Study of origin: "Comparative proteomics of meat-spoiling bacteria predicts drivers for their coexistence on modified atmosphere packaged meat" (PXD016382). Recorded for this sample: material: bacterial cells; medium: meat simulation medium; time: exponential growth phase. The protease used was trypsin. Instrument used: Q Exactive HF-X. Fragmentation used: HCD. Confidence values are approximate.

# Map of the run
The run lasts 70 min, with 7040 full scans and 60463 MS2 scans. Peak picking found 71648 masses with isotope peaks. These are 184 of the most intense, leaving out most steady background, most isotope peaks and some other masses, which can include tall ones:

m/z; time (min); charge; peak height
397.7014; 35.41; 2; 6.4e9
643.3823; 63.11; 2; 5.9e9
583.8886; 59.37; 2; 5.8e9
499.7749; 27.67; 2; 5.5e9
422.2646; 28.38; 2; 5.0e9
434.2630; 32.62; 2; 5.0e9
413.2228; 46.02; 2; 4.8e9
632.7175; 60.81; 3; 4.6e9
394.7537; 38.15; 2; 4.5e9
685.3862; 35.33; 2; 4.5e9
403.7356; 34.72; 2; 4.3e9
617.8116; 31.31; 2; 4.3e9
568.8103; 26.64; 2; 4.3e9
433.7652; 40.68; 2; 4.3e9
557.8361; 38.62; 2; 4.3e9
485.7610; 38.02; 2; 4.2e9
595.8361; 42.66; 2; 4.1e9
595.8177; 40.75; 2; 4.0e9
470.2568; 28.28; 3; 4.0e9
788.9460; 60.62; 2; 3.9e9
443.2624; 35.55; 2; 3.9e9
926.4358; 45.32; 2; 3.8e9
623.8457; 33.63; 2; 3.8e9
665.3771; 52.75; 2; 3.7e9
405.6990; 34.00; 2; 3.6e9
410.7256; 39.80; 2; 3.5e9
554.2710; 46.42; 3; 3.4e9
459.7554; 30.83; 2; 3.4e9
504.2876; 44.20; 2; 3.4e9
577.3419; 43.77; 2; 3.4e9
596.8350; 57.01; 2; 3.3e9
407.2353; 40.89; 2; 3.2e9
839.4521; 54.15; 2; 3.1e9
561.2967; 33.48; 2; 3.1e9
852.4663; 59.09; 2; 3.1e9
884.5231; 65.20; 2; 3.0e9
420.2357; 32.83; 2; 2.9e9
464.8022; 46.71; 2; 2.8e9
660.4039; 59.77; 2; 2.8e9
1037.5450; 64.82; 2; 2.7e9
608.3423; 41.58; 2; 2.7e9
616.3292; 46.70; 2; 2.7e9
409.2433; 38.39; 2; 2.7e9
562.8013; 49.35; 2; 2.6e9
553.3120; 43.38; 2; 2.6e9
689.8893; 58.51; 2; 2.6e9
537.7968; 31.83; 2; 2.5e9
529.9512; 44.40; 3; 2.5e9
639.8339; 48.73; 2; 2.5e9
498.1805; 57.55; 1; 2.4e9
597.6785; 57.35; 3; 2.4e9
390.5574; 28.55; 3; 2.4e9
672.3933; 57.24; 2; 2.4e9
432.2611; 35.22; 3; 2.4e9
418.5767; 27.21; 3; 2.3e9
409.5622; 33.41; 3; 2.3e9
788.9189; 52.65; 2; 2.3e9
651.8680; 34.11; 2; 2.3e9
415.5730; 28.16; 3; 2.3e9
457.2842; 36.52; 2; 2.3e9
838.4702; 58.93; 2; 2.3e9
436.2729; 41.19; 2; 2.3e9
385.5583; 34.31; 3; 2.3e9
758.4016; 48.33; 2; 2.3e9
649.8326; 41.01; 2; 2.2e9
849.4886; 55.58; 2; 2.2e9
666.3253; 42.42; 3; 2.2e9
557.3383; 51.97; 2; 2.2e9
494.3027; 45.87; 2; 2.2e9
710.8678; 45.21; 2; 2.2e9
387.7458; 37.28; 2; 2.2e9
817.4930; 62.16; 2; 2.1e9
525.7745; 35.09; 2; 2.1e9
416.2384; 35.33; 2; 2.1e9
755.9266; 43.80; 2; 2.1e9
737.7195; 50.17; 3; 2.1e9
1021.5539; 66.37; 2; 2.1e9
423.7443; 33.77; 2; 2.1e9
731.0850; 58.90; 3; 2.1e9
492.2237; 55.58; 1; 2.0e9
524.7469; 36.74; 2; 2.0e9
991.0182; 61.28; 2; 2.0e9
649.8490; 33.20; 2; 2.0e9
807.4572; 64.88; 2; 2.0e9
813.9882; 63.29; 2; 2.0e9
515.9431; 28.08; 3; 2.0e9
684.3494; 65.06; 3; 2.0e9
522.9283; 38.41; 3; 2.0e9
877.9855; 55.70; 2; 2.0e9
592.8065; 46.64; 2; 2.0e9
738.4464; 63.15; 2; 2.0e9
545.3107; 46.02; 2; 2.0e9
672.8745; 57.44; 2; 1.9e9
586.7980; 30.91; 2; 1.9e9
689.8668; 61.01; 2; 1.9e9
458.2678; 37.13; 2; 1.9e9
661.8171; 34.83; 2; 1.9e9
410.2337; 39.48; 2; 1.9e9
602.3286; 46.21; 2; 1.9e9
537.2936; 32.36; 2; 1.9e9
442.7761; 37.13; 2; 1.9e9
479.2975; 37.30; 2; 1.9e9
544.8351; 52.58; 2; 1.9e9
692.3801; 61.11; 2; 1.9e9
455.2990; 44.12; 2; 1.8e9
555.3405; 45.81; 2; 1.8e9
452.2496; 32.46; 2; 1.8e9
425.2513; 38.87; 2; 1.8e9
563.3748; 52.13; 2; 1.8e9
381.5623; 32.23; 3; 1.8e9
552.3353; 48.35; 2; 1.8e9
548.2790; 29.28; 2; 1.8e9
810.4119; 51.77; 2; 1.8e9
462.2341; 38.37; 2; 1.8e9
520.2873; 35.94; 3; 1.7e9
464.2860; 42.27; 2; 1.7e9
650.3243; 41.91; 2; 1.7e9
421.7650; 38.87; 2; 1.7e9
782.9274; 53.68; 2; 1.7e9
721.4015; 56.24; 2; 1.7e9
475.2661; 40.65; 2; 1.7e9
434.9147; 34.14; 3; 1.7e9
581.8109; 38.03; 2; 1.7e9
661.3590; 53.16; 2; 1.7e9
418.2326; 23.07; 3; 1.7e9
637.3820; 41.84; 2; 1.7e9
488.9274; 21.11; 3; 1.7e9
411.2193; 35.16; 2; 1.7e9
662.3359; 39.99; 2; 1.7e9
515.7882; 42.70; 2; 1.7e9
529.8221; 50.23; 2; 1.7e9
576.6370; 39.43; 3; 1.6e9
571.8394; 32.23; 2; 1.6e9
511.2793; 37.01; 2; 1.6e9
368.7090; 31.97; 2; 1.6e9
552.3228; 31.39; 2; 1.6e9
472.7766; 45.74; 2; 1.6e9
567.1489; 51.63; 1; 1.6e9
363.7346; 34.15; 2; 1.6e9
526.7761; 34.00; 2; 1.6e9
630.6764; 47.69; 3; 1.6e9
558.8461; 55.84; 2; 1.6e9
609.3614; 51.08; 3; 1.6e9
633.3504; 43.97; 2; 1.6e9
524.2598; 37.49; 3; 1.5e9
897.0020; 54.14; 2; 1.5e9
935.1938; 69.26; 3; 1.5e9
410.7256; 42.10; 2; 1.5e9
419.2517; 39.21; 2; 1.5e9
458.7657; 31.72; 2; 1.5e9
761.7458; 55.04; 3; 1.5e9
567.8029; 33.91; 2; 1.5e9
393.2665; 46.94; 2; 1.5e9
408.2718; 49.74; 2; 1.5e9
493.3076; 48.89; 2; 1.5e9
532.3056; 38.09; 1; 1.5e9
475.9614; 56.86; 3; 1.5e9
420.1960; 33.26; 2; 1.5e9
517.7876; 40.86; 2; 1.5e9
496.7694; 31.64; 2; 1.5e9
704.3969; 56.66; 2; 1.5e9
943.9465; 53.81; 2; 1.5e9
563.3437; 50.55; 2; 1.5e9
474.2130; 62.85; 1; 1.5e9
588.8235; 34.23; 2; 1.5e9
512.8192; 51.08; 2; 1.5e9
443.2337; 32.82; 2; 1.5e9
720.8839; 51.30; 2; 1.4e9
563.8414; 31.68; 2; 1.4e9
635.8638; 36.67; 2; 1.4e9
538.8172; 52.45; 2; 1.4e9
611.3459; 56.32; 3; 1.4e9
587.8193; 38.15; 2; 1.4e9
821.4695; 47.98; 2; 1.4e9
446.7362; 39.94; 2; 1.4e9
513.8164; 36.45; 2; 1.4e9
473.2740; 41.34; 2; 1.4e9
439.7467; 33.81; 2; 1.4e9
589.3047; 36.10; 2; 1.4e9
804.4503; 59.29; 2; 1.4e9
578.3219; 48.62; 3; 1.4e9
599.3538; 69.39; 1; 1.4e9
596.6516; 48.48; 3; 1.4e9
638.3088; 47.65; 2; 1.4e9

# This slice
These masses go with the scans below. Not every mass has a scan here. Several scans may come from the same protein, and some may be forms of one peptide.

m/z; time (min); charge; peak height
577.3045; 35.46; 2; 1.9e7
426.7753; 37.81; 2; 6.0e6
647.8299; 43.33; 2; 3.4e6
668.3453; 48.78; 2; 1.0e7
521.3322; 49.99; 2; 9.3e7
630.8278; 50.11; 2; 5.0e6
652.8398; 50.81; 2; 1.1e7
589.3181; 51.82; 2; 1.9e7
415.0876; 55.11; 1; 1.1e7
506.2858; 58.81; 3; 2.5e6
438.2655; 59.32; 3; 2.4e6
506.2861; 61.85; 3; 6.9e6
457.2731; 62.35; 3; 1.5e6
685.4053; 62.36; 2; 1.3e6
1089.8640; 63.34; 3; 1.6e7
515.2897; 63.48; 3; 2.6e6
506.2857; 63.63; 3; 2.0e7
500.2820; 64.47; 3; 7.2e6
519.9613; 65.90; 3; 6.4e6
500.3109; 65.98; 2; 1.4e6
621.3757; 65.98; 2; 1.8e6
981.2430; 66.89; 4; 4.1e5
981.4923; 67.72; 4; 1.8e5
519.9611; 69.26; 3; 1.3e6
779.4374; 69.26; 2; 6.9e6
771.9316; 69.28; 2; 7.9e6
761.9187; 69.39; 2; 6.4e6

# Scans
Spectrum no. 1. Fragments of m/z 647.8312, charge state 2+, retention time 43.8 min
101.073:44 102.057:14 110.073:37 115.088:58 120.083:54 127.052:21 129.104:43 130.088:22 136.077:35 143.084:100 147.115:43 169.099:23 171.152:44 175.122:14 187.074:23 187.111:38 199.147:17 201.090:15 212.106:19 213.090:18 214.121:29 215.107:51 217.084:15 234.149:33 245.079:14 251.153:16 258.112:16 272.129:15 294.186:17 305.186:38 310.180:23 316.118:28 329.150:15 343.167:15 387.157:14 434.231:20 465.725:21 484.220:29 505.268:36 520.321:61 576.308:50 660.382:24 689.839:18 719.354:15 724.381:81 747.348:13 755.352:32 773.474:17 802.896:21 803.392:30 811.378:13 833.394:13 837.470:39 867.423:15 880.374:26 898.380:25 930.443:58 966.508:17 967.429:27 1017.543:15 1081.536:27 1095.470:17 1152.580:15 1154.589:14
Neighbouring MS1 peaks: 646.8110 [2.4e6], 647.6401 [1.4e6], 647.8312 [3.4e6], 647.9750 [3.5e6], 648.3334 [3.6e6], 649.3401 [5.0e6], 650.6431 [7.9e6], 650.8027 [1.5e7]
What it could be: {"AAADELGM(+15.99)PLYK": 0.99}
Fragment annotation: 102.06 imm. E | 115.09 a2 | 129.10 y1-H2O | 130.09 y1-NH3 | 136.08 imm. Y | 143.08 b2 | 147.12 y1 | 214.12 b3 | 258.11 int(AAD) | 310.18 y2 | 316.12 int(ADE) | 329.15 b4 | 387.16 int(AADE) | 520.32 y4 | 660.38 y6-CH4SO | 724.38 y6 | 837.47 y7 | 966.51 y8 | 1017.54 y9-CH4SO | 1081.54 y9 | 1152.58 y10

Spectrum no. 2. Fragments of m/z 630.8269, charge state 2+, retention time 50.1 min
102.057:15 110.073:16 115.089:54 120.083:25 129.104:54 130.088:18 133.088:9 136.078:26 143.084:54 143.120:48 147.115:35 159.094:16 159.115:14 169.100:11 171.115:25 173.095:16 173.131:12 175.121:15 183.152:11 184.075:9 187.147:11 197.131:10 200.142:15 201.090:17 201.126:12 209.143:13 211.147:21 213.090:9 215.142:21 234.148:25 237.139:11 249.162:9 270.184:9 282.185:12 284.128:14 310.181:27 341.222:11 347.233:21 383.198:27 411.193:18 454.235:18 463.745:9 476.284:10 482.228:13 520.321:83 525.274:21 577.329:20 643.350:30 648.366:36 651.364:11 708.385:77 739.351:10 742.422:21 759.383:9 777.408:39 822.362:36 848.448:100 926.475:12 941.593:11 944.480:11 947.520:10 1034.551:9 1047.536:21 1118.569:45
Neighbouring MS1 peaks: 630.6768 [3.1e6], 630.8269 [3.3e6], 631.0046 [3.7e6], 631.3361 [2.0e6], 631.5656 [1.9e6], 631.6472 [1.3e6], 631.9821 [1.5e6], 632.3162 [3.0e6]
Relative to scan 1, the neutral mass is about 34.01 Da lighter. The peaks in common include that scan's b2, y1, y2 and y4. Shifted by that mass: scan 1's y9 to 1047.54, y10 to 1118.57.
What it could be: {"AAAD(-18.01)ELGMPLYK": 0.60, "AAADE(-18.01)LGMPLYK": 0.30}
The doubt is over which residue is modified.
Fragment annotation, assuming the first: 102.06 imm. E | 115.09 a2 | 129.10 y1-H2O | 130.09 y1-NH3 | 136.08 imm. Y | 143.08 b2 | 147.12 y1 | 310.18 y2 | 411.19 int(AD(-18.01)EL) | 520.32 y4 | 651.36 y5 | 708.39 y6 | 1047.54 y9 | 1118.57 y10

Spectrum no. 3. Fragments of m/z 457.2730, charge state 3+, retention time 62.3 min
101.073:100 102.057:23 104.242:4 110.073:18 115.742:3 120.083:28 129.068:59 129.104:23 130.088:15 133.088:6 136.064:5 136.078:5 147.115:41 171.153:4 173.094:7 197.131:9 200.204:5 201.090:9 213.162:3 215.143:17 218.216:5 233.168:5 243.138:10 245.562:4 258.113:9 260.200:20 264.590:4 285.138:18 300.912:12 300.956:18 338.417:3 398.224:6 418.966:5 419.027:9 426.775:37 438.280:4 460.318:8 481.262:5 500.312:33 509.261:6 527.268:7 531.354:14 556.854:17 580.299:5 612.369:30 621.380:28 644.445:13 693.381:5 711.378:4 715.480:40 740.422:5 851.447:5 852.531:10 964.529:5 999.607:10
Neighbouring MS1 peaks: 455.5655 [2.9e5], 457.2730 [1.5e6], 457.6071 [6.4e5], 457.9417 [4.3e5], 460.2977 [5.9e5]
What it could be: {"GAEIFHALASILK": 0.99}
Fragment annotation: 101.07 a2 | 102.06 imm. E | 110.07 imm. H | 120.08 imm. F | 129.07 b2 | 129.10 y1-H2O | 130.09 y1-NH3 | 147.12 y1 | 173.09 int(AE-CO) | 201.09 int(AE) | 215.14 int(EI-CO) | 243.14 int(EI) | 258.11 b3 | 260.20 y2 | 285.14 int(FH) | 398.22 int(IFH) | 426.78 y8²⁺ | 460.32 y4 | 500.31 y9²⁺ | 527.27 int(EIFH) | 531.35 y5 | 556.85 y10²⁺ | 612.37 y11-H2O²⁺ | 621.38 y11²⁺ | 644.45 y6 | 715.48 y7 | 999.61 y9

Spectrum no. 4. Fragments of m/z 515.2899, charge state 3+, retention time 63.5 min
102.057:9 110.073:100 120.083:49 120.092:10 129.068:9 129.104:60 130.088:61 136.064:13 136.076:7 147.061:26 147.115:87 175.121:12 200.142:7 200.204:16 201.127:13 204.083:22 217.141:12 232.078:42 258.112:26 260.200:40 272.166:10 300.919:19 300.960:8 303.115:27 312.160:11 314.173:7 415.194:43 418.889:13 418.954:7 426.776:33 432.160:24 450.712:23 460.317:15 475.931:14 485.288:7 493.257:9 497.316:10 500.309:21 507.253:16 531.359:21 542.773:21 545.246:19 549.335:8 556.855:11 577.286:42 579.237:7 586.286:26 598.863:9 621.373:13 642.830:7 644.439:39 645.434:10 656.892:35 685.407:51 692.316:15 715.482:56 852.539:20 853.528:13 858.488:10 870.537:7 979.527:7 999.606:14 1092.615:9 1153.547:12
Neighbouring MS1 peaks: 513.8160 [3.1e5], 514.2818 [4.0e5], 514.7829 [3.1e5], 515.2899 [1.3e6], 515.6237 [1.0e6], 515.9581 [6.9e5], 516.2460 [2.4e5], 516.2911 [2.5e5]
Compared with scan 3, the neutral mass is about 174.05 Da heavier. The peaks in common include that scan's y5, y6, y7, y8²⁺, y9, y9²⁺, y10²⁺ and y11²⁺. Shifted by that mass: scan 3's b2 to 303.12 (b3 here), b3 to 432.16 (b4 here).
What it could be: {"(+43.01)-MGAEIFHALASILK": 0.75}
Fragment annotation: 102.06 imm. E | 110.07 imm. H | 120.08 imm. F | 129.07 int(GA) | 129.10 y1-H2O | 130.09 y1-NH3 | 147.06 a1 | 147.12 y1 | 201.13 int(SI) | 204.08 a2 | 232.08 b2 | 258.11 int(GAE) | 260.20 y2 | 272.17 int(LAS) | 303.12 b3 | 314.17 int(AEI) | 415.19 b7²⁺ | 426.78 y8²⁺ | 432.16 b4 | 450.71 b8²⁺ | 460.32 y4 | 500.31 y9²⁺ | 507.25 b9²⁺ | 531.36 y5 | 542.77 b10²⁺ | 545.25 b5 | 556.86 y10²⁺ | 577.29 b11-H2O²⁺ | 586.29 b11²⁺ | 621.37 y11²⁺ | 642.83 b12²⁺ | 644.44 y6 | 656.89 y12²⁺ | 685.41 y13²⁺ | 692.32 b6 | 715.48 y7 | 852.54 y8 | 999.61 y9 | 1153.55 b11-H2O

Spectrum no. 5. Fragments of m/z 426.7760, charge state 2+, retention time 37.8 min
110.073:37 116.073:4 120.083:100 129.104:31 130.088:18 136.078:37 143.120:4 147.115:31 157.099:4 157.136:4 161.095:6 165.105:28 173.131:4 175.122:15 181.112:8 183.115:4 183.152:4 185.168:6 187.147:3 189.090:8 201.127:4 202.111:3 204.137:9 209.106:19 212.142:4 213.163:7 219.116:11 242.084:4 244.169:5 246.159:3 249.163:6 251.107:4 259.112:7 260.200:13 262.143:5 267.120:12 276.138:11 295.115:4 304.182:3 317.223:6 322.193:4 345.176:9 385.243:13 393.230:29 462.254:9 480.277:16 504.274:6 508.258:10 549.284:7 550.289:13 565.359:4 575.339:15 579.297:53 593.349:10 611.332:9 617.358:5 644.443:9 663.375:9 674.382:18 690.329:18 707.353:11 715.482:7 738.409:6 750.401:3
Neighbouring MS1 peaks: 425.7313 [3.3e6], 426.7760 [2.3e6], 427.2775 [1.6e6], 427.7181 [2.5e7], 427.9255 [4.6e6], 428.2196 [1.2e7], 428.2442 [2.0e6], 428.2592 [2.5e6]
Relative to scan 3, the neutral mass is about 517.26 Da lighter. The peaks in common include that scan's y1, y2, y6 and y7.
What it could be: {"HALASILK": 0.99}
Fragment annotation: 110.07 imm. H | 129.10 y1-H2O | 130.09 y1-NH3 | 147.12 y1 | 181.11 a2 | 209.11 b2 | 260.20 y2 | 304.18 b3-H2O | 322.19 b3 | 393.23 b4 | 462.25 b5-H2O | 575.34 b6-H2O | 593.35 b6 | 644.44 y6 | 715.48 y7

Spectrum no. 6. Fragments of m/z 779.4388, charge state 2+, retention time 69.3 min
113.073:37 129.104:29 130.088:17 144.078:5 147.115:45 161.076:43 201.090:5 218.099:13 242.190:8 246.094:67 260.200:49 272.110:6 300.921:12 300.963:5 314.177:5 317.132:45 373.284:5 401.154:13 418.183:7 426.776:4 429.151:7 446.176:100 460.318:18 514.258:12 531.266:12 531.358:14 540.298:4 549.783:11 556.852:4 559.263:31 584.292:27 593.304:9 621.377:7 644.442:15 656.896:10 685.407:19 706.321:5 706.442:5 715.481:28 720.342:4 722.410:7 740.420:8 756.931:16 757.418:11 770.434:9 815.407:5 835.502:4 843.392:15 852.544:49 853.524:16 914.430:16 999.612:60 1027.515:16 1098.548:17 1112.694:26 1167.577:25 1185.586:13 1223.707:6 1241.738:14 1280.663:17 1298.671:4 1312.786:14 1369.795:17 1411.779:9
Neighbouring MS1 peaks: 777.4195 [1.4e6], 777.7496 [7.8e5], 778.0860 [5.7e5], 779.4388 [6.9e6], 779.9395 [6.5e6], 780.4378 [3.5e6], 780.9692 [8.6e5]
Against scan 3, the neutral mass is about 188.07 Da heavier. Recurring here: that scan's y4, y5, y6, y7, y8²⁺, y9, y10²⁺ and y11²⁺. Moved by the same mass: scan 3's b2 to 317.13 (b3 here), b3 to 446.18 (b4 here).
What it could be: {"(+57.02)-MGAEIFHALASILK": 0.85}
Fragment annotation: 129.10 y1-H2O | 130.09 y1-NH3 | 147.12 y1 | 161.08 a1 | 201.09 int(AE) | 218.10 a2 | 242.19 y2-H2O | 246.09 b2 | 260.20 y2 | 314.18 int(AEI) | 317.13 b3 | 373.28 y3 | 418.18 a4 | 426.78 y8²⁺ | 446.18 b4 | 460.32 y4 | 514.26 b9²⁺ | 531.27 a5 | 531.36 y5 | 549.78 b10²⁺ | 556.85 y10²⁺ | 559.26 b5 | 584.29 b11-H2O²⁺ | 593.30 b11²⁺ | 621.38 y11²⁺ | 644.44 y6 | 656.90 y12²⁺ | 685.41 y13²⁺ | 715.48 y7 | 770.43 parent-H2O²⁺ | 843.39 b7 | 852.54 y8 | 914.43 b8 | 999.61 y9 | 1027.52 b9 | 1098.55 b10 | 1112.69 y10 | 1167.58 b11-H2O | 1185.59 b11 | 1241.74 y11 | 1280.66 b12-H2O | 1298.67 b12 | 1312.79 y12 | 1369.80 y13

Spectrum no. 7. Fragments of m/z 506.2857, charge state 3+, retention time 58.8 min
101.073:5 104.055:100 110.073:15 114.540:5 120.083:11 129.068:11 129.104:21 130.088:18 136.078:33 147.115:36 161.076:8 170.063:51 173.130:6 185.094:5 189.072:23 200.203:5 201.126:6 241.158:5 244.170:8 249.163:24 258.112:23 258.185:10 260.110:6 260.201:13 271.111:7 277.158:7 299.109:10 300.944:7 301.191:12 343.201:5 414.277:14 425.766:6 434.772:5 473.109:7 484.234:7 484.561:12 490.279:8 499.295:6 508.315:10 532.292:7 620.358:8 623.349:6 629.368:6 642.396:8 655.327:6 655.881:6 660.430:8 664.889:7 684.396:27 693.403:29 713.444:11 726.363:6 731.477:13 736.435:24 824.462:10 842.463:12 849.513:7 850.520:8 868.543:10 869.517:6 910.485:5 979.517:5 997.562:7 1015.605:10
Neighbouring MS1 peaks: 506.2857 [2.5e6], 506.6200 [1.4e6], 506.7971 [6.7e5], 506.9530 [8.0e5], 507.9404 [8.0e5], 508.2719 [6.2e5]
What it could be: no confident match

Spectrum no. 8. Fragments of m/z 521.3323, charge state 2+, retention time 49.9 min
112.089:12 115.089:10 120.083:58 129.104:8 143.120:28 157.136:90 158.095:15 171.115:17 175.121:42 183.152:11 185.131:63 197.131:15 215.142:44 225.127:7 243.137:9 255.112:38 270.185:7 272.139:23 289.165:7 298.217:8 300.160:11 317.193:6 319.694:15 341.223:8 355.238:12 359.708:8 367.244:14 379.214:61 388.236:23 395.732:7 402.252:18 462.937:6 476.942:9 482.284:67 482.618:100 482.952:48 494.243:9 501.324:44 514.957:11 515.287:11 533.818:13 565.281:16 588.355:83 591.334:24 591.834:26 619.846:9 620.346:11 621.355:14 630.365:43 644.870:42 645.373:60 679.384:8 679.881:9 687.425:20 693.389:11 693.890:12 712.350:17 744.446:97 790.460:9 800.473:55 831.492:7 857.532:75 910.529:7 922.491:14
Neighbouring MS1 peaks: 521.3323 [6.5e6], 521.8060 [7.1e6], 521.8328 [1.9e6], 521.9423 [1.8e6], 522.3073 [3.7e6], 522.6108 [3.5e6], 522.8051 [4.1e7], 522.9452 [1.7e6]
What it could be: {"AILGVSIAAAR": 0.99}
Fragment annotation: 112.09 imm. R-NH3 | 157.14 a2 | 158.10 y1-NH3 | 175.12 y1 | 185.13 b2 | 270.19 int(LGV) | 298.22 b3 | 355.24 b4 | 388.24 y4 | 501.32 y5 | 588.36 y6 | 687.43 y7 | 744.45 y8 | 857.53 y9

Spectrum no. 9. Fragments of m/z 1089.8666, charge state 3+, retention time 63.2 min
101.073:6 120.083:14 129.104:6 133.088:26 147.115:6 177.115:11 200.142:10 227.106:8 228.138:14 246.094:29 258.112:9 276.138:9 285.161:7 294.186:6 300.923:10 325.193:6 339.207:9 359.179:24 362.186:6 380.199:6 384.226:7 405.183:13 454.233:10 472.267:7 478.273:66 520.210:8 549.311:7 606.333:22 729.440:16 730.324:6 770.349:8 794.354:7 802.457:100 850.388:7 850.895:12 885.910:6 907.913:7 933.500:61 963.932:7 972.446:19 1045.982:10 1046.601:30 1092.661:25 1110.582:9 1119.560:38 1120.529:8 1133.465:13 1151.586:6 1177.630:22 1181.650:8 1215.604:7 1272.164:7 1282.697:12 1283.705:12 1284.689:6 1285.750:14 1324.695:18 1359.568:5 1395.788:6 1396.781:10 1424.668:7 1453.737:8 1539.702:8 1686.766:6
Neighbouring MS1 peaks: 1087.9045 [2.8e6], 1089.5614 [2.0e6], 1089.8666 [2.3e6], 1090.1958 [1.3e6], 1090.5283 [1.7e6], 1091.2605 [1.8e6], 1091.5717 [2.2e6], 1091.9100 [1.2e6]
What it could be: {"MNIINGGSHADNSIDFQEFMIMPVGAPSFK": 0.99}
Fragment annotation: 101.07 imm. Q | 120.08 imm. F | 129.10 y1-H2O | 147.12 y1 | 200.14 int(NI-CO) | 228.14 int(NI) | 246.09 b2 | 258.11 int(QE) | 276.14 int(FQ) | 285.16 int(ING) | 294.19 y2 | 325.19 int(PVGA) | 359.18 b3 | 405.18 int(FQE) | 472.27 b4 | 478.27 y4 | 520.21 int(DFQE) | 549.31 y5 | 606.33 y6 | 770.35 b15²⁺ | 802.46 y8 | 907.91 b17²⁺ | 933.50 y9 | 963.93 b18-NH3²⁺ | 972.45 b18²⁺ | 1045.98 b19²⁺ | 1177.63 y11 | 1324.70 y12 | 1424.67 b14 | 1453.74 y13 | 1539.70 b15 | 1686.77 b16

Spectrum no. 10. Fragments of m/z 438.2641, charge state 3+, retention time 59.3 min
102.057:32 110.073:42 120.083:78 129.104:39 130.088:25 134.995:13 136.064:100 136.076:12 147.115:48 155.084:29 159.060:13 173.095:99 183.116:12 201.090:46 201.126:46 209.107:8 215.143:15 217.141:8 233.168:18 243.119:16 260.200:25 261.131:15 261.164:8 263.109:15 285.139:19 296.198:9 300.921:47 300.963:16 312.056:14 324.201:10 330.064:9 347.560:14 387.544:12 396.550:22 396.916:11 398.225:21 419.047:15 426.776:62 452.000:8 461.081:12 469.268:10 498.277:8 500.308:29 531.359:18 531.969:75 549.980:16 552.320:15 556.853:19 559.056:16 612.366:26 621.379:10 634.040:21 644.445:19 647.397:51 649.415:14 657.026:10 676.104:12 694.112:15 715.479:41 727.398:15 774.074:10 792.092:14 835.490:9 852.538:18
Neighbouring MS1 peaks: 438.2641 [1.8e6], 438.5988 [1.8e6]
Against scan 3, this peptide measures about 57.03 Da lighter. The peaks in common include scan 3's y2, y5, y6, y7, y8²⁺, y9²⁺, y10²⁺ and y11²⁺. Moved by the same mass: scan 3's b3 to 201.09 (b2 here).
What it could be: {"AEIFHALASILK": 0.99}
Fragment annotation: 102.06 imm. E | 110.07 imm. H | 120.08 imm. F | 129.10 y1-H2O | 130.09 y1-NH3 | 147.12 y1 | 173.10 a2 | 201.09 b2 | 260.20 y2 | 398.23 int(IFH) | 426.78 y8²⁺ | 500.31 y9²⁺ | 531.36 y5 | 556.85 y10²⁺ | 612.37 y11-H2O²⁺ | 621.38 y11²⁺ | 644.45 y6 | 715.48 y7 | 852.54 y8

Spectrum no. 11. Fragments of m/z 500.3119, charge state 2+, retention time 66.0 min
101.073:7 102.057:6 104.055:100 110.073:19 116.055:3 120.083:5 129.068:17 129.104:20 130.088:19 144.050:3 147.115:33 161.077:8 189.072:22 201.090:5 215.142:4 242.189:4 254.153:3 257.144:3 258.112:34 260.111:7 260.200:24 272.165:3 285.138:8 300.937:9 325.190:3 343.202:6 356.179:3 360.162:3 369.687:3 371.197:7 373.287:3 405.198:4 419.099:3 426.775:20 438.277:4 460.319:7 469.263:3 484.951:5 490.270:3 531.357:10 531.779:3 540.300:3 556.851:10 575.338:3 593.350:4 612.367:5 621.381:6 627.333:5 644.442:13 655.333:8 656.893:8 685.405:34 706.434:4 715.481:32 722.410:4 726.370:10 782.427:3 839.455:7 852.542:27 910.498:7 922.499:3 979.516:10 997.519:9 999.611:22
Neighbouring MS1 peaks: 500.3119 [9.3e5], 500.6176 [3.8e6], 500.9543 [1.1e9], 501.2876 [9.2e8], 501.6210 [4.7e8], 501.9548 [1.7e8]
Relative to scan 5, the neutral mass is about 147.07 Da heavier. Shared peaks include that scan's y1, y2, y6 and y7. Moved by the same mass: that scan's b2 to 356.18 (b3 here), b3 to 469.26 (b4 here), b4 to 540.30 (b5 here).
What it could be: {"FHALASILK": 0.99}
Fragment annotation: 110.07 imm. H | 120.08 imm. F | 129.10 y1-H2O | 130.09 y1-NH3 | 147.12 y1 | 242.19 y2-H2O | 254.15 int(LAS-H2O) | 257.14 a2 | 260.20 y2 | 272.17 int(LAS) | 285.14 b2 | 343.20 int(ALAS) | 356.18 b3 | 373.29 y3 | 426.78 y8²⁺ | 460.32 y4 | 469.26 b4 | 531.36 y5 | 540.30 b5 | 627.33 b6 | 644.44 y6 | 715.48 y7 | 722.41 b7-H2O | 852.54 y8 | 999.61 parent

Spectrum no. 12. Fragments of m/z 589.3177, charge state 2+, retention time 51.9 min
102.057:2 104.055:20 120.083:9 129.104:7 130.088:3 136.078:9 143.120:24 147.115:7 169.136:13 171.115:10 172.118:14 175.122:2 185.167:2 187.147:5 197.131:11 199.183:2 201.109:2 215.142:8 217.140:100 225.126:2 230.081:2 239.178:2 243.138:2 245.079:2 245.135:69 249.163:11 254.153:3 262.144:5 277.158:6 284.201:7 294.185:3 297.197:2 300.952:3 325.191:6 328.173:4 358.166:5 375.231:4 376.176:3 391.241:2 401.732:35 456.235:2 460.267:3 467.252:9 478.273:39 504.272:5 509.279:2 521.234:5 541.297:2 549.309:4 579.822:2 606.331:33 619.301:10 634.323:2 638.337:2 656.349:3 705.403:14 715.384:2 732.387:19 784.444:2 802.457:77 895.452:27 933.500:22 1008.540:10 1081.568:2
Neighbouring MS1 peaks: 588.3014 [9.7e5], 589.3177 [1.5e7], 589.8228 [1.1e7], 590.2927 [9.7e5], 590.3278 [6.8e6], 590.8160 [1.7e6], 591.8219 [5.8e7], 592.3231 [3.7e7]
Compared with scan 9, this peptide measures about 2089.96 Da lighter. Recurring here: scan 9's y1, y2, y4, y5, y6, y8 and y9.
What it could be: {"MIMPVGAPSFK": 0.99}
Fragment annotation: 104.06 imm. M | 120.08 imm. F | 129.10 y1-H2O | 130.09 y1-NH3 | 147.12 y1 | 169.14 int(PV-CO) | 197.13 int(PV) | 217.14 a2 | 245.14 b2 | 254.15 int(PVG) | 277.16 y2-NH3 | 294.19 y2 | 325.19 int(PVGA) | 328.17 int(MPV) | 358.17 b3-H2O | 376.18 b3 | 401.73 y8²⁺ | 460.27 y4-H2O | 467.25 y9²⁺ | 478.27 y4 | 509.28 int(PVGAPS) | 549.31 y5 | 606.33 y6 | 705.40 y7 | 784.44 y8-H2O | 802.46 y8 | 933.50 y9

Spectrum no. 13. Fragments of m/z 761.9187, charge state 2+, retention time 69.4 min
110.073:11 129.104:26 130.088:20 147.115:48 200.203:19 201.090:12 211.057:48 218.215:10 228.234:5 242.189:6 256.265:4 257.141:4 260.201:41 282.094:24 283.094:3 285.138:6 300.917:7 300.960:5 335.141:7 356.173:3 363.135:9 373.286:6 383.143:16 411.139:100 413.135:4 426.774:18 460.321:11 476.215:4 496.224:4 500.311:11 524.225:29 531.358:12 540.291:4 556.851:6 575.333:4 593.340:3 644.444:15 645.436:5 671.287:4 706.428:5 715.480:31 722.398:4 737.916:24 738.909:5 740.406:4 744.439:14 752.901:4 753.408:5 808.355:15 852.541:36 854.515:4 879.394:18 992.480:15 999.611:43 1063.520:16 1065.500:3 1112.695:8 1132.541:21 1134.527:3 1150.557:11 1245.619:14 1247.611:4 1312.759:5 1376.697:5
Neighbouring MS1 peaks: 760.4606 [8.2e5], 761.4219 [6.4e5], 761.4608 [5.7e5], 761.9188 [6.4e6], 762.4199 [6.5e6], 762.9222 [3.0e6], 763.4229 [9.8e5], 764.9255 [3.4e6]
Against scan 6, this peptide measures about 35.04 Da lighter. The peaks in common include that scan's y5, y6, y7, y8, y8²⁺, y9, y10 and y10²⁺. Moved by the same mass: scan 6's b4 to 411.14, b5 to 524.23, b7 to 808.36, b8 to 879.39, b9 to 992.48.
What it could be: {"MGAEIFHALASILK with a sodium ion in place of a proton (+21.982 Da); the site is not settled": 0.90}
Fragment annotation: 110.07 imm. H | 129.10 y1-H2O | 130.09 y1-NH3 | 147.12 y1 | 242.19 y2-H2O | 257.14 int(FH-CO) | 260.20 y2 | 285.14 int(FH) | 373.29 y3 | 383.14 a4 | 411.14 b4 | 426.77 y8²⁺ | 460.32 y4 | 496.22 a5 | 500.31 y9²⁺ | 524.23 b5 | 531.36 y5 | 556.85 y10²⁺ | 644.44 y6 | 671.29 b6 | 715.48 y7 | 753.41 parent-NH3²⁺ | 808.36 b7 | 852.54 y8 | 879.39 b8 | 992.48 b9 | 999.61 y9 | 1063.52 b10 | 1112.70 y10 | 1132.54 b11-H2O | 1150.56 b11 | 1245.62 b12-H2O

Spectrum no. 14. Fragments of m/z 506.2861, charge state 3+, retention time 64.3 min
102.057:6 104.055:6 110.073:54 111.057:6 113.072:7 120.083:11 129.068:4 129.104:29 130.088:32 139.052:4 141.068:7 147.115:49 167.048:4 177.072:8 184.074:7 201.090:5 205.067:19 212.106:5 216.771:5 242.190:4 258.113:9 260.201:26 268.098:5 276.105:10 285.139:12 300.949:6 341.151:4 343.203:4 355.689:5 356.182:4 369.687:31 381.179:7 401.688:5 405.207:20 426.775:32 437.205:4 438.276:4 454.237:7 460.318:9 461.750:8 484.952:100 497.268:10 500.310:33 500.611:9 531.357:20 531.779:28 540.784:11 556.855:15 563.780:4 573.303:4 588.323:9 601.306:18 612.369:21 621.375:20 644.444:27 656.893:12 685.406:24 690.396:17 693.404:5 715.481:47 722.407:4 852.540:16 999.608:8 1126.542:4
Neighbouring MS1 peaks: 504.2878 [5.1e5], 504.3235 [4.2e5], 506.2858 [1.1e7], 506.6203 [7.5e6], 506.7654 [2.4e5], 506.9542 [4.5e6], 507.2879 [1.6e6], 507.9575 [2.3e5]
Against scan 6, the neutral mass is about 41.03 Da lighter. The peaks in common include scan 6's y7, y8, y8²⁺, y9, y10²⁺, y11²⁺, y12²⁺ and y13²⁺. Moved by the same mass: that scan's b2 to 205.07, b3 to 276.11.
What it could be: {"M(+15.99)GAEIFHALASILK": 0.99}
Fragment annotation: 102.06 imm. E | 104.06 imm. M | 110.07 imm. H | 120.08 imm. F | 129.07 int(GA) | 129.10 y1-H2O | 130.09 y1-NH3 | 141.07 b2-CH4SO | 147.12 y1 | 177.07 a2 | 201.09 int(AE) | 205.07 b2 | 212.11 b3-CH4SO | 242.19 y2-H2O | 258.11 int(GAE) | 260.20 y2 | 276.11 b3 | 285.14 int(FH) | 341.15 b4-CH4SO | 343.20 int(ALAS) | 401.69 b7²⁺ | 426.78 y8²⁺ | 437.21 b8²⁺ | 454.24 b5-CH4SO | 460.32 y4 | 484.95 parent-CH4SO³⁺ | 500.31 y9²⁺ | 500.61 parent-NH3³⁺ | 531.36 y5 | 556.86 y10²⁺ | 563.78 b11-H2O²⁺ | 601.31 b6-CH4SO | 612.37 y11-H2O²⁺ | 621.38 y11²⁺ | 644.44 y6 | 656.89 y12²⁺ | 685.41 y13²⁺ | 715.48 y7 | 852.54 y8 | 999.61 y9 | 1126.54 b11-H2O

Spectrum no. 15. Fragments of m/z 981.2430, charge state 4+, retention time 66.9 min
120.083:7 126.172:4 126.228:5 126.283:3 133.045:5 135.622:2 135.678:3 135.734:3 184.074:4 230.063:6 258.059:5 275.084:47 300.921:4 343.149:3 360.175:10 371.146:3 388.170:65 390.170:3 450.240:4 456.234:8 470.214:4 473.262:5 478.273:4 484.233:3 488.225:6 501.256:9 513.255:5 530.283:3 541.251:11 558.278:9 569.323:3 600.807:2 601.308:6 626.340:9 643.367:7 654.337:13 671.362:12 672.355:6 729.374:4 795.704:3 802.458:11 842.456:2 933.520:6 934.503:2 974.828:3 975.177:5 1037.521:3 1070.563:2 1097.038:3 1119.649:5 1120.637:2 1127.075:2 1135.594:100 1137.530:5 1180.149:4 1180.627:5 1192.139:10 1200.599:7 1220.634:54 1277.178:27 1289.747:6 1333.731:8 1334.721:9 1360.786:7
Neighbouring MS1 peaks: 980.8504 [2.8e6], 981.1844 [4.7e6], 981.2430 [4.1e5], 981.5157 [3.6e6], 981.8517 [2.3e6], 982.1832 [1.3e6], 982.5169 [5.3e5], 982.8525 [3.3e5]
What it could be: unidentified

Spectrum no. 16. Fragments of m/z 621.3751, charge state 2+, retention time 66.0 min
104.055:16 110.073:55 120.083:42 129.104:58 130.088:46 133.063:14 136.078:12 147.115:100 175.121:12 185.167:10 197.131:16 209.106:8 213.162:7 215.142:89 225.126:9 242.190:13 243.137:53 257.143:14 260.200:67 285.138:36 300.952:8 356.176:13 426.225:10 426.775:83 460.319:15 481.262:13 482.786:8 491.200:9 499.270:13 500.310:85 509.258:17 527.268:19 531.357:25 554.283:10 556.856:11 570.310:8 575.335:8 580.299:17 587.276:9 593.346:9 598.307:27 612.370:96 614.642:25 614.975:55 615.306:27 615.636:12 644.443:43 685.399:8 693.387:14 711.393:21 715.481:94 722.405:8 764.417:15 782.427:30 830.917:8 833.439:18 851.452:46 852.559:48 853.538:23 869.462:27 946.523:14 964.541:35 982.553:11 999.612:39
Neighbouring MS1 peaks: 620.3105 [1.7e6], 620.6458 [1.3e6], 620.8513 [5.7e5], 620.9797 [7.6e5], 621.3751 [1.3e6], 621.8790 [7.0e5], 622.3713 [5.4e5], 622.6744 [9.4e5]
Relative to scan 10, this peptide measures about 71.03 Da lighter. Recurring here: that scan's y1, y2, y5, y6, y7, y8²⁺, y9²⁺ and y10²⁺.
What it could be: {"EIFHALASILK": 0.99}
Fragment annotation: 110.07 imm. H | 120.08 imm. F | 129.10 y1-H2O | 130.09 y1-NH3 | 147.12 y1 | 209.11 int(HA) | 215.14 a2 | 225.13 b2-H2O | 242.19 y2-H2O | 243.14 b2 | 257.14 int(FH-CO) | 260.20 y2 | 285.14 int(FH) | 356.18 int(FHA) | 426.78 y8²⁺ | 460.32 y4 | 499.27 a4 | 500.31 y9²⁺ | 509.26 b4-H2O | 527.27 b4 | 531.36 y5 | 556.86 y10²⁺ | 570.31 a5 | 580.30 b5-H2O | 598.31 b5 | 612.37 parent-H2O²⁺ | 644.44 y6 | 693.39 b6-H2O | 711.39 b6 | 715.48 y7 | 764.42 b7-H2O | 782.43 b7 | 851.45 b8-H2O | 869.46 b8 | 964.54 b9-H2O | 982.55 b9 | 999.61 y9

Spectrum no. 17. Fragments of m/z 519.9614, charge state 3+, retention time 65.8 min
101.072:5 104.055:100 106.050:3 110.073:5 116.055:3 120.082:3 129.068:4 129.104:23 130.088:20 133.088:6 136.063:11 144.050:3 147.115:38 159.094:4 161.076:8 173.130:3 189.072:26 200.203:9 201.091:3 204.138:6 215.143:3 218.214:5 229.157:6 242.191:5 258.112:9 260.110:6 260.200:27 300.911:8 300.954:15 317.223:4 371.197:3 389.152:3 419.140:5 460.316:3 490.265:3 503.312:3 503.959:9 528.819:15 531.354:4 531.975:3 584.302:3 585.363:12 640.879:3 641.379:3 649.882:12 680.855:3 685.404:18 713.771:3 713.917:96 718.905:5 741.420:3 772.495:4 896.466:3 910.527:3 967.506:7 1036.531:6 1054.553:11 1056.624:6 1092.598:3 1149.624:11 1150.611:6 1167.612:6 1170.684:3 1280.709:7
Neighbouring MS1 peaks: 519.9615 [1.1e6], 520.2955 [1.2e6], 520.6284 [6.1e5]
What it could be: {"MGAEIFH(+57.02)ALASILK": 0.35}
Fragment annotation: 101.07 int(GA-CO) | 104.06 imm. M | 110.07 imm. H | 120.08 imm. F | 129.07 int(GA) | 129.10 y1-H2O | 130.09 y1-NH3 | 147.12 y1 | 161.08 a2 | 189.07 b2 | 201.09 int(AE) | 242.19 y2-H2O | 258.11 int(GAE) | 260.11 b3 | 260.20 y2 | 371.20 int(GAEI) | 389.15 b4 | 460.32 y4 | 528.82 y9²⁺ | 531.35 y5 | 584.30 b11-H2O²⁺ | 585.36 y10²⁺ | 640.88 y11-H2O²⁺ | 641.38 y11-NH3²⁺ | 649.88 y11²⁺ | 685.40 y12²⁺ | 713.92 y13²⁺ | 1056.62 y9

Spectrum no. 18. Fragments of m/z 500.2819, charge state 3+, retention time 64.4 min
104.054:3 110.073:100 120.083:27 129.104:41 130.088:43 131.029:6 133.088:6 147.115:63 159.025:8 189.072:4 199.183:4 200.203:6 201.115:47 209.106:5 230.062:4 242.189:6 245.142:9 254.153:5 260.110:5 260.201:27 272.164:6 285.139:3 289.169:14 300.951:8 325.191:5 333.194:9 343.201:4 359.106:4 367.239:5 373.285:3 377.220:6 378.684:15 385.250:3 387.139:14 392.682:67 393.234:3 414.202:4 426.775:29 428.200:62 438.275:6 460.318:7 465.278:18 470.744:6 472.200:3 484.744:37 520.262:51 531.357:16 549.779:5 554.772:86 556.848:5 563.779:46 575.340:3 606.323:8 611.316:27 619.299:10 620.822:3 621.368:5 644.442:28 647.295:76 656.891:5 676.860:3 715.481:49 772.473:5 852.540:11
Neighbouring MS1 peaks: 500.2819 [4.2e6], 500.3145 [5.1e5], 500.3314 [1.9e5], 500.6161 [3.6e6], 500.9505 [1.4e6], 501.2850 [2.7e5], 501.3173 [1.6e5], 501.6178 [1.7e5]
What it could be: none found

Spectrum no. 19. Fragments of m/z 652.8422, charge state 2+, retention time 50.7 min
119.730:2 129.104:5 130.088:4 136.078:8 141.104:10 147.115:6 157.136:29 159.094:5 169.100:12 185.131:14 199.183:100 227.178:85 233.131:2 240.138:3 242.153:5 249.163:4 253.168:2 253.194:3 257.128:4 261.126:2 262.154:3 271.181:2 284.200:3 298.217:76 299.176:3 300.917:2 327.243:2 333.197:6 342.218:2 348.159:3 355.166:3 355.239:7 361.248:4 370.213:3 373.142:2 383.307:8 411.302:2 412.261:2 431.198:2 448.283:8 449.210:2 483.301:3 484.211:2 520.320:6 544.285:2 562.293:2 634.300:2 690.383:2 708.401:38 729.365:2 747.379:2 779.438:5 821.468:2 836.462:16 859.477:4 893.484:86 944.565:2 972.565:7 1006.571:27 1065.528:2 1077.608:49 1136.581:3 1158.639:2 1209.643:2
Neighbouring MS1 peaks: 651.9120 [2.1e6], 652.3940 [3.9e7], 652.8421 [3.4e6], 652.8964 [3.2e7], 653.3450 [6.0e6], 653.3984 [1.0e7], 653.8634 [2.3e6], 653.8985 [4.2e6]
What it could be: {"(+26.02)-AAADELGMPLYK": 0.40}
Fragment annotation: 129.10 y1-H2O | 130.09 y1-NH3 | 136.08 imm. Y | 141.10 a2 | 147.12 y1 | 169.10 b2 | 240.14 b3 | 355.17 b4 | 484.21 b5 | 520.32 y4 | 821.47 y7 | 1136.58 y10

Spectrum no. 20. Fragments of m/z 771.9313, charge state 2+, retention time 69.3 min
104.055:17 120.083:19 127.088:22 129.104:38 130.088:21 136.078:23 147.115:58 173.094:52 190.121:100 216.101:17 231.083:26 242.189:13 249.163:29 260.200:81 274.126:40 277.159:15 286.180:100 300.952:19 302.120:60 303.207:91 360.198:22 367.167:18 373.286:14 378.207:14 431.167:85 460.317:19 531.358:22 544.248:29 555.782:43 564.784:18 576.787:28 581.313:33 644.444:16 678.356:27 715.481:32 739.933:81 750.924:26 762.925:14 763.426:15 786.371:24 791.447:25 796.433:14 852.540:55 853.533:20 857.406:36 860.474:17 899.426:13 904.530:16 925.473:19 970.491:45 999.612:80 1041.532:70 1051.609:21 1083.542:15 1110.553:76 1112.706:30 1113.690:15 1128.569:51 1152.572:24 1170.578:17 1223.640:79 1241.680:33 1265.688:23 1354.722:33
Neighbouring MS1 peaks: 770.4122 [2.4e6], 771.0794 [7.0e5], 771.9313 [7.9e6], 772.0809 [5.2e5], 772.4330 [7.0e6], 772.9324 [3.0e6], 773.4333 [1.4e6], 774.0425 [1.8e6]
Relative to scan 14, this peptide measures about 26.01 Da heavier. Recurring here: scan 14's y1, y2, y4, y5, y6, y7, y8 and y9. Moved by the same mass: that scan's b2 to 231.08, b3 to 302.12.
What it could be: {"(+26.02)-M(+15.99)GAEIFHALASILK": 0.85}
Fragment annotation: 104.06 imm. M | 120.08 imm. F | 129.10 y1-H2O | 130.09 y1-NH3 | 147.12 y1 | 231.08 b2 | 242.19 y2-H2O | 260.20 y2 | 274.13 a3 | 302.12 b3 | 367.17 b4-CH4SO | 373.29 y3 | 431.17 b4 | 460.32 y4 | 531.36 y5 | 544.25 b5 | 576.79 b11-H2O²⁺ | 644.44 y6 | 715.48 y7 | 739.93 parent-CH4SO²⁺ | 762.93 parent-H2O²⁺ | 763.43 parent-NH3²⁺ | 852.54 y8 | 899.43 b8 | 999.61 y9 | 1083.54 b10 | 1112.71 y10 | 1152.57 b11-H2O | 1170.58 b11

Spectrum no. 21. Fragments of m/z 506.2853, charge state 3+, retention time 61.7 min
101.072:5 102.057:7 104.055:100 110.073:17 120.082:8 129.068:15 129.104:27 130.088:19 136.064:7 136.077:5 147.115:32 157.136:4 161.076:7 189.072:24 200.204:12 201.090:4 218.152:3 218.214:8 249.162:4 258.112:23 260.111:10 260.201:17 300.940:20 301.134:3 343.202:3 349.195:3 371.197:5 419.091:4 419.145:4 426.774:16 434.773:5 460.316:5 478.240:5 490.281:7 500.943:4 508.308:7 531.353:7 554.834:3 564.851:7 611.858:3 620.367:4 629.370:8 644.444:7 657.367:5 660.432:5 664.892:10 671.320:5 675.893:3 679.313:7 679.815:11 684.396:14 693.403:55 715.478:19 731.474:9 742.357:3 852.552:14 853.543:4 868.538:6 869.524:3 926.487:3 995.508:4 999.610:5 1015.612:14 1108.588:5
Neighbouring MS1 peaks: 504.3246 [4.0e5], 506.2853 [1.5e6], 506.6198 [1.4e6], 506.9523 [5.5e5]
The same precursor as scan 14, but 3 min earlier. A modification may sit on another residue here, which would move the fragments between the two sites. Shared peaks include that scan's y1, y2, y4, y5, y6 and y7.
What it could be: {"MGAEIFH(+15.99)ALASILK": 0.70}
Fragment annotation: 101.07 int(GA-CO) | 102.06 imm. E | 104.06 imm. M | 110.07 imm. H | 120.08 imm. F | 129.07 int(GA) | 129.10 y1-H2O | 130.09 y1-NH3 | 147.12 y1 | 161.08 a2 | 189.07 b2 | 201.09 int(AE) | 258.11 int(GAE) | 260.11 b3 | 260.20 y2 | 301.13 int(FH(+15.99)) | 343.20 int(ALAS) | 371.20 int(GAEI) | 434.77 y8²⁺ | 460.32 y4 | 508.31 y9²⁺ | 531.35 y5 | 564.85 y10²⁺ | 620.37 y11-H2O²⁺ | 629.37 y11²⁺ | 644.44 y6 | 664.89 y12²⁺ | 684.40 y13-H2O²⁺ | 693.40 y13²⁺ | 715.48 y7 | 868.54 y8 | 1015.61 y9

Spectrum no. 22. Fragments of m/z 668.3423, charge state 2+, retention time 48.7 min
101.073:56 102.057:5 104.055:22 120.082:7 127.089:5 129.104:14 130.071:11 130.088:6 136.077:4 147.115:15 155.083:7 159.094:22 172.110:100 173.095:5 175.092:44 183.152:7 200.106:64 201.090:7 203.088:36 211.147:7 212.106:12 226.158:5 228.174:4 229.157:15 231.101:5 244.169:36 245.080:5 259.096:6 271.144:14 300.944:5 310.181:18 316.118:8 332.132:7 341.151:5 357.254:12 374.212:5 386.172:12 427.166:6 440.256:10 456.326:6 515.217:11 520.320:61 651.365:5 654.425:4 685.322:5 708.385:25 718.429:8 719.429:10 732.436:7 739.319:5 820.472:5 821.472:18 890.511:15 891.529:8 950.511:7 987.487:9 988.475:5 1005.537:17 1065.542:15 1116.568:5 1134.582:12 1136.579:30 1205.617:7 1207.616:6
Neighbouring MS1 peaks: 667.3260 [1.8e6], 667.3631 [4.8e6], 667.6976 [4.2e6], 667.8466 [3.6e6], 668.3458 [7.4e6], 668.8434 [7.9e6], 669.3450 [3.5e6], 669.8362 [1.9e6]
Relative to scan 1, the neutral mass is about 41.02 Da heavier. The peaks in common include that scan's y1, y2 and y4.
What it could be: {"(+57.02)-AAADELGMPLYK": 0.85}
Fragment annotation: 101.07 a1 | 102.06 imm. E | 104.06 imm. M | 129.10 y1-H2O | 130.09 y1-NH3 | 136.08 imm. Y | 147.12 y1 | 172.11 a2 | 183.15 int(PL-CO) | 200.11 b2 | 211.15 int(PL) | 245.08 int(DE) | 271.14 b3 | 310.18 y2 | 316.12 int(ADE) | 374.21 int(PLY) | 386.17 b4 | 515.22 b5 | 520.32 y4 | 651.37 y5 | 685.32 b7 | 708.39 y6 | 821.47 y7 | 950.51 y8 | 1065.54 y9 | 1136.58 y10 | 1207.62 y11

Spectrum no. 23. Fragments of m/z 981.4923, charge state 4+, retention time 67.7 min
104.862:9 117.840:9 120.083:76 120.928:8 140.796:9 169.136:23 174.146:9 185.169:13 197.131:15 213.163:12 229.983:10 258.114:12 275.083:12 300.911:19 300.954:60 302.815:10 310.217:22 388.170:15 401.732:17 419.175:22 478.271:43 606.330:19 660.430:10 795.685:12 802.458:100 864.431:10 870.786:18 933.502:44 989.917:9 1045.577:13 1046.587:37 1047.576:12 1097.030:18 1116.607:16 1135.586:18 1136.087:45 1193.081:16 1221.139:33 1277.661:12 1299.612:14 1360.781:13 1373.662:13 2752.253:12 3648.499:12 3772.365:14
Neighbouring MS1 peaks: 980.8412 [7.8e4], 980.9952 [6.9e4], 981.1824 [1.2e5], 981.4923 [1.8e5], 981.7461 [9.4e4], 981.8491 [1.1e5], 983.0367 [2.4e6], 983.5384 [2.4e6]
What it could be: {"VLPVPM(+15.99)MNIIN(+0.98)GGSHADNSIDFQEFMIMPVGAPSFK as its M+2 isotope": 0.35, "VLPVPM(+15.99)MN(+0.98)IINGGSHADNSIDFQEFMIMPVGAPSFK as its M+2 isotope": 0.05, "VLPVPM(+15.99)MNIINGGSHADN(+0.98)SIDFQEFMIMPVGAPSFK as its M+2 isotope": 0.05}
Fragment annotation, assuming the first: 120.08 imm. F | 169.14 int(PV-CO) | 185.17 a2 | 197.13 int(PV) | 213.16 b2 | 258.11 int(QE) | 310.22 b3 | 401.73 y8²⁺ | 478.27 y4 | 606.33 y6 | 802.46 y8 | 933.50 y9 | 1046.59 y10 | 1097.03 b21²⁺

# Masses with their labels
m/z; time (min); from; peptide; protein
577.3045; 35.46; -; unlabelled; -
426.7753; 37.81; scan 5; HALASILK; eno
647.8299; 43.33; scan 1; AAADELGM(+15.99)PLYK; eno
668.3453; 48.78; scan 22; (+57.02)-AAADELGMPLYK; eno
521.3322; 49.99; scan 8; AILGVSIAAAR; eno
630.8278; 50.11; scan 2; AAAD(-18.01)ELGMPLYK (site uncertain); eno
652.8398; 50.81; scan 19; (+26.02)-AAADELGMPLYK (only a guess); eno, if the peptide is right
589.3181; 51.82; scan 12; MIMPVGAPSFK; eno
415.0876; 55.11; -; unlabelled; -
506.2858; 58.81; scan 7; unlabelled; -
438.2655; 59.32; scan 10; AEIFHALASILK; eno
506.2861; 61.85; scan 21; MGAEIFH(+15.99)ALASILK (uncertain); eno, if the peptide is right
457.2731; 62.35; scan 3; GAEIFHALASILK; eno
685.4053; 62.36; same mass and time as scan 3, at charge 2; GAEIFHALASILK; eno
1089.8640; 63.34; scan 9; MNIINGGSHADNSIDFQEFMIMPVGAPSFK; eno
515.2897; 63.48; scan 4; (+43.01)-MGAEIFHALASILK (uncertain); eno, if the peptide is right
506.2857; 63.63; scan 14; M(+15.99)GAEIFHALASILK; eno
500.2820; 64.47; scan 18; unlabelled; -
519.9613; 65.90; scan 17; MGAEIFH(+57.02)ALASILK (only a guess); eno, if the peptide is right
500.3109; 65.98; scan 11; FHALASILK; eno
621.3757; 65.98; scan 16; EIFHALASILK; eno
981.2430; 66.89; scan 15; unlabelled; -
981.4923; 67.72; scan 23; VLPVPM(+15.99)MNIIN(+0.98)GGSHADNSIDFQEFMIMPVGAPSFK as its M+2 isotope (only a guess); eno, if the peptide is right
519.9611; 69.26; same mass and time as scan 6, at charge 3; (+57.02)-MGAEIFHALASILK; eno
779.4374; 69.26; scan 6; (+57.02)-MGAEIFHALASILK; eno
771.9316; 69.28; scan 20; (+26.02)-M(+15.99)GAEIFHALASILK; eno
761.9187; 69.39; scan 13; MGAEIFHALASILK, carrying a sodium ion in place of a proton (+21.982 Da) at an undetermined site; eno

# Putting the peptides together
- Scans 1, 2, 3, 5, 6, 8, 9, 10, 11, 12, 13, 14, 16, 20 and 22: 10 peptides of Enolase (eno, A0A1D2K5L8). These scans cover residues 110-132, 147-176 and 181-194 of its 431 residues. Scans 4, 17, 19, 21 and 23 may belong here too.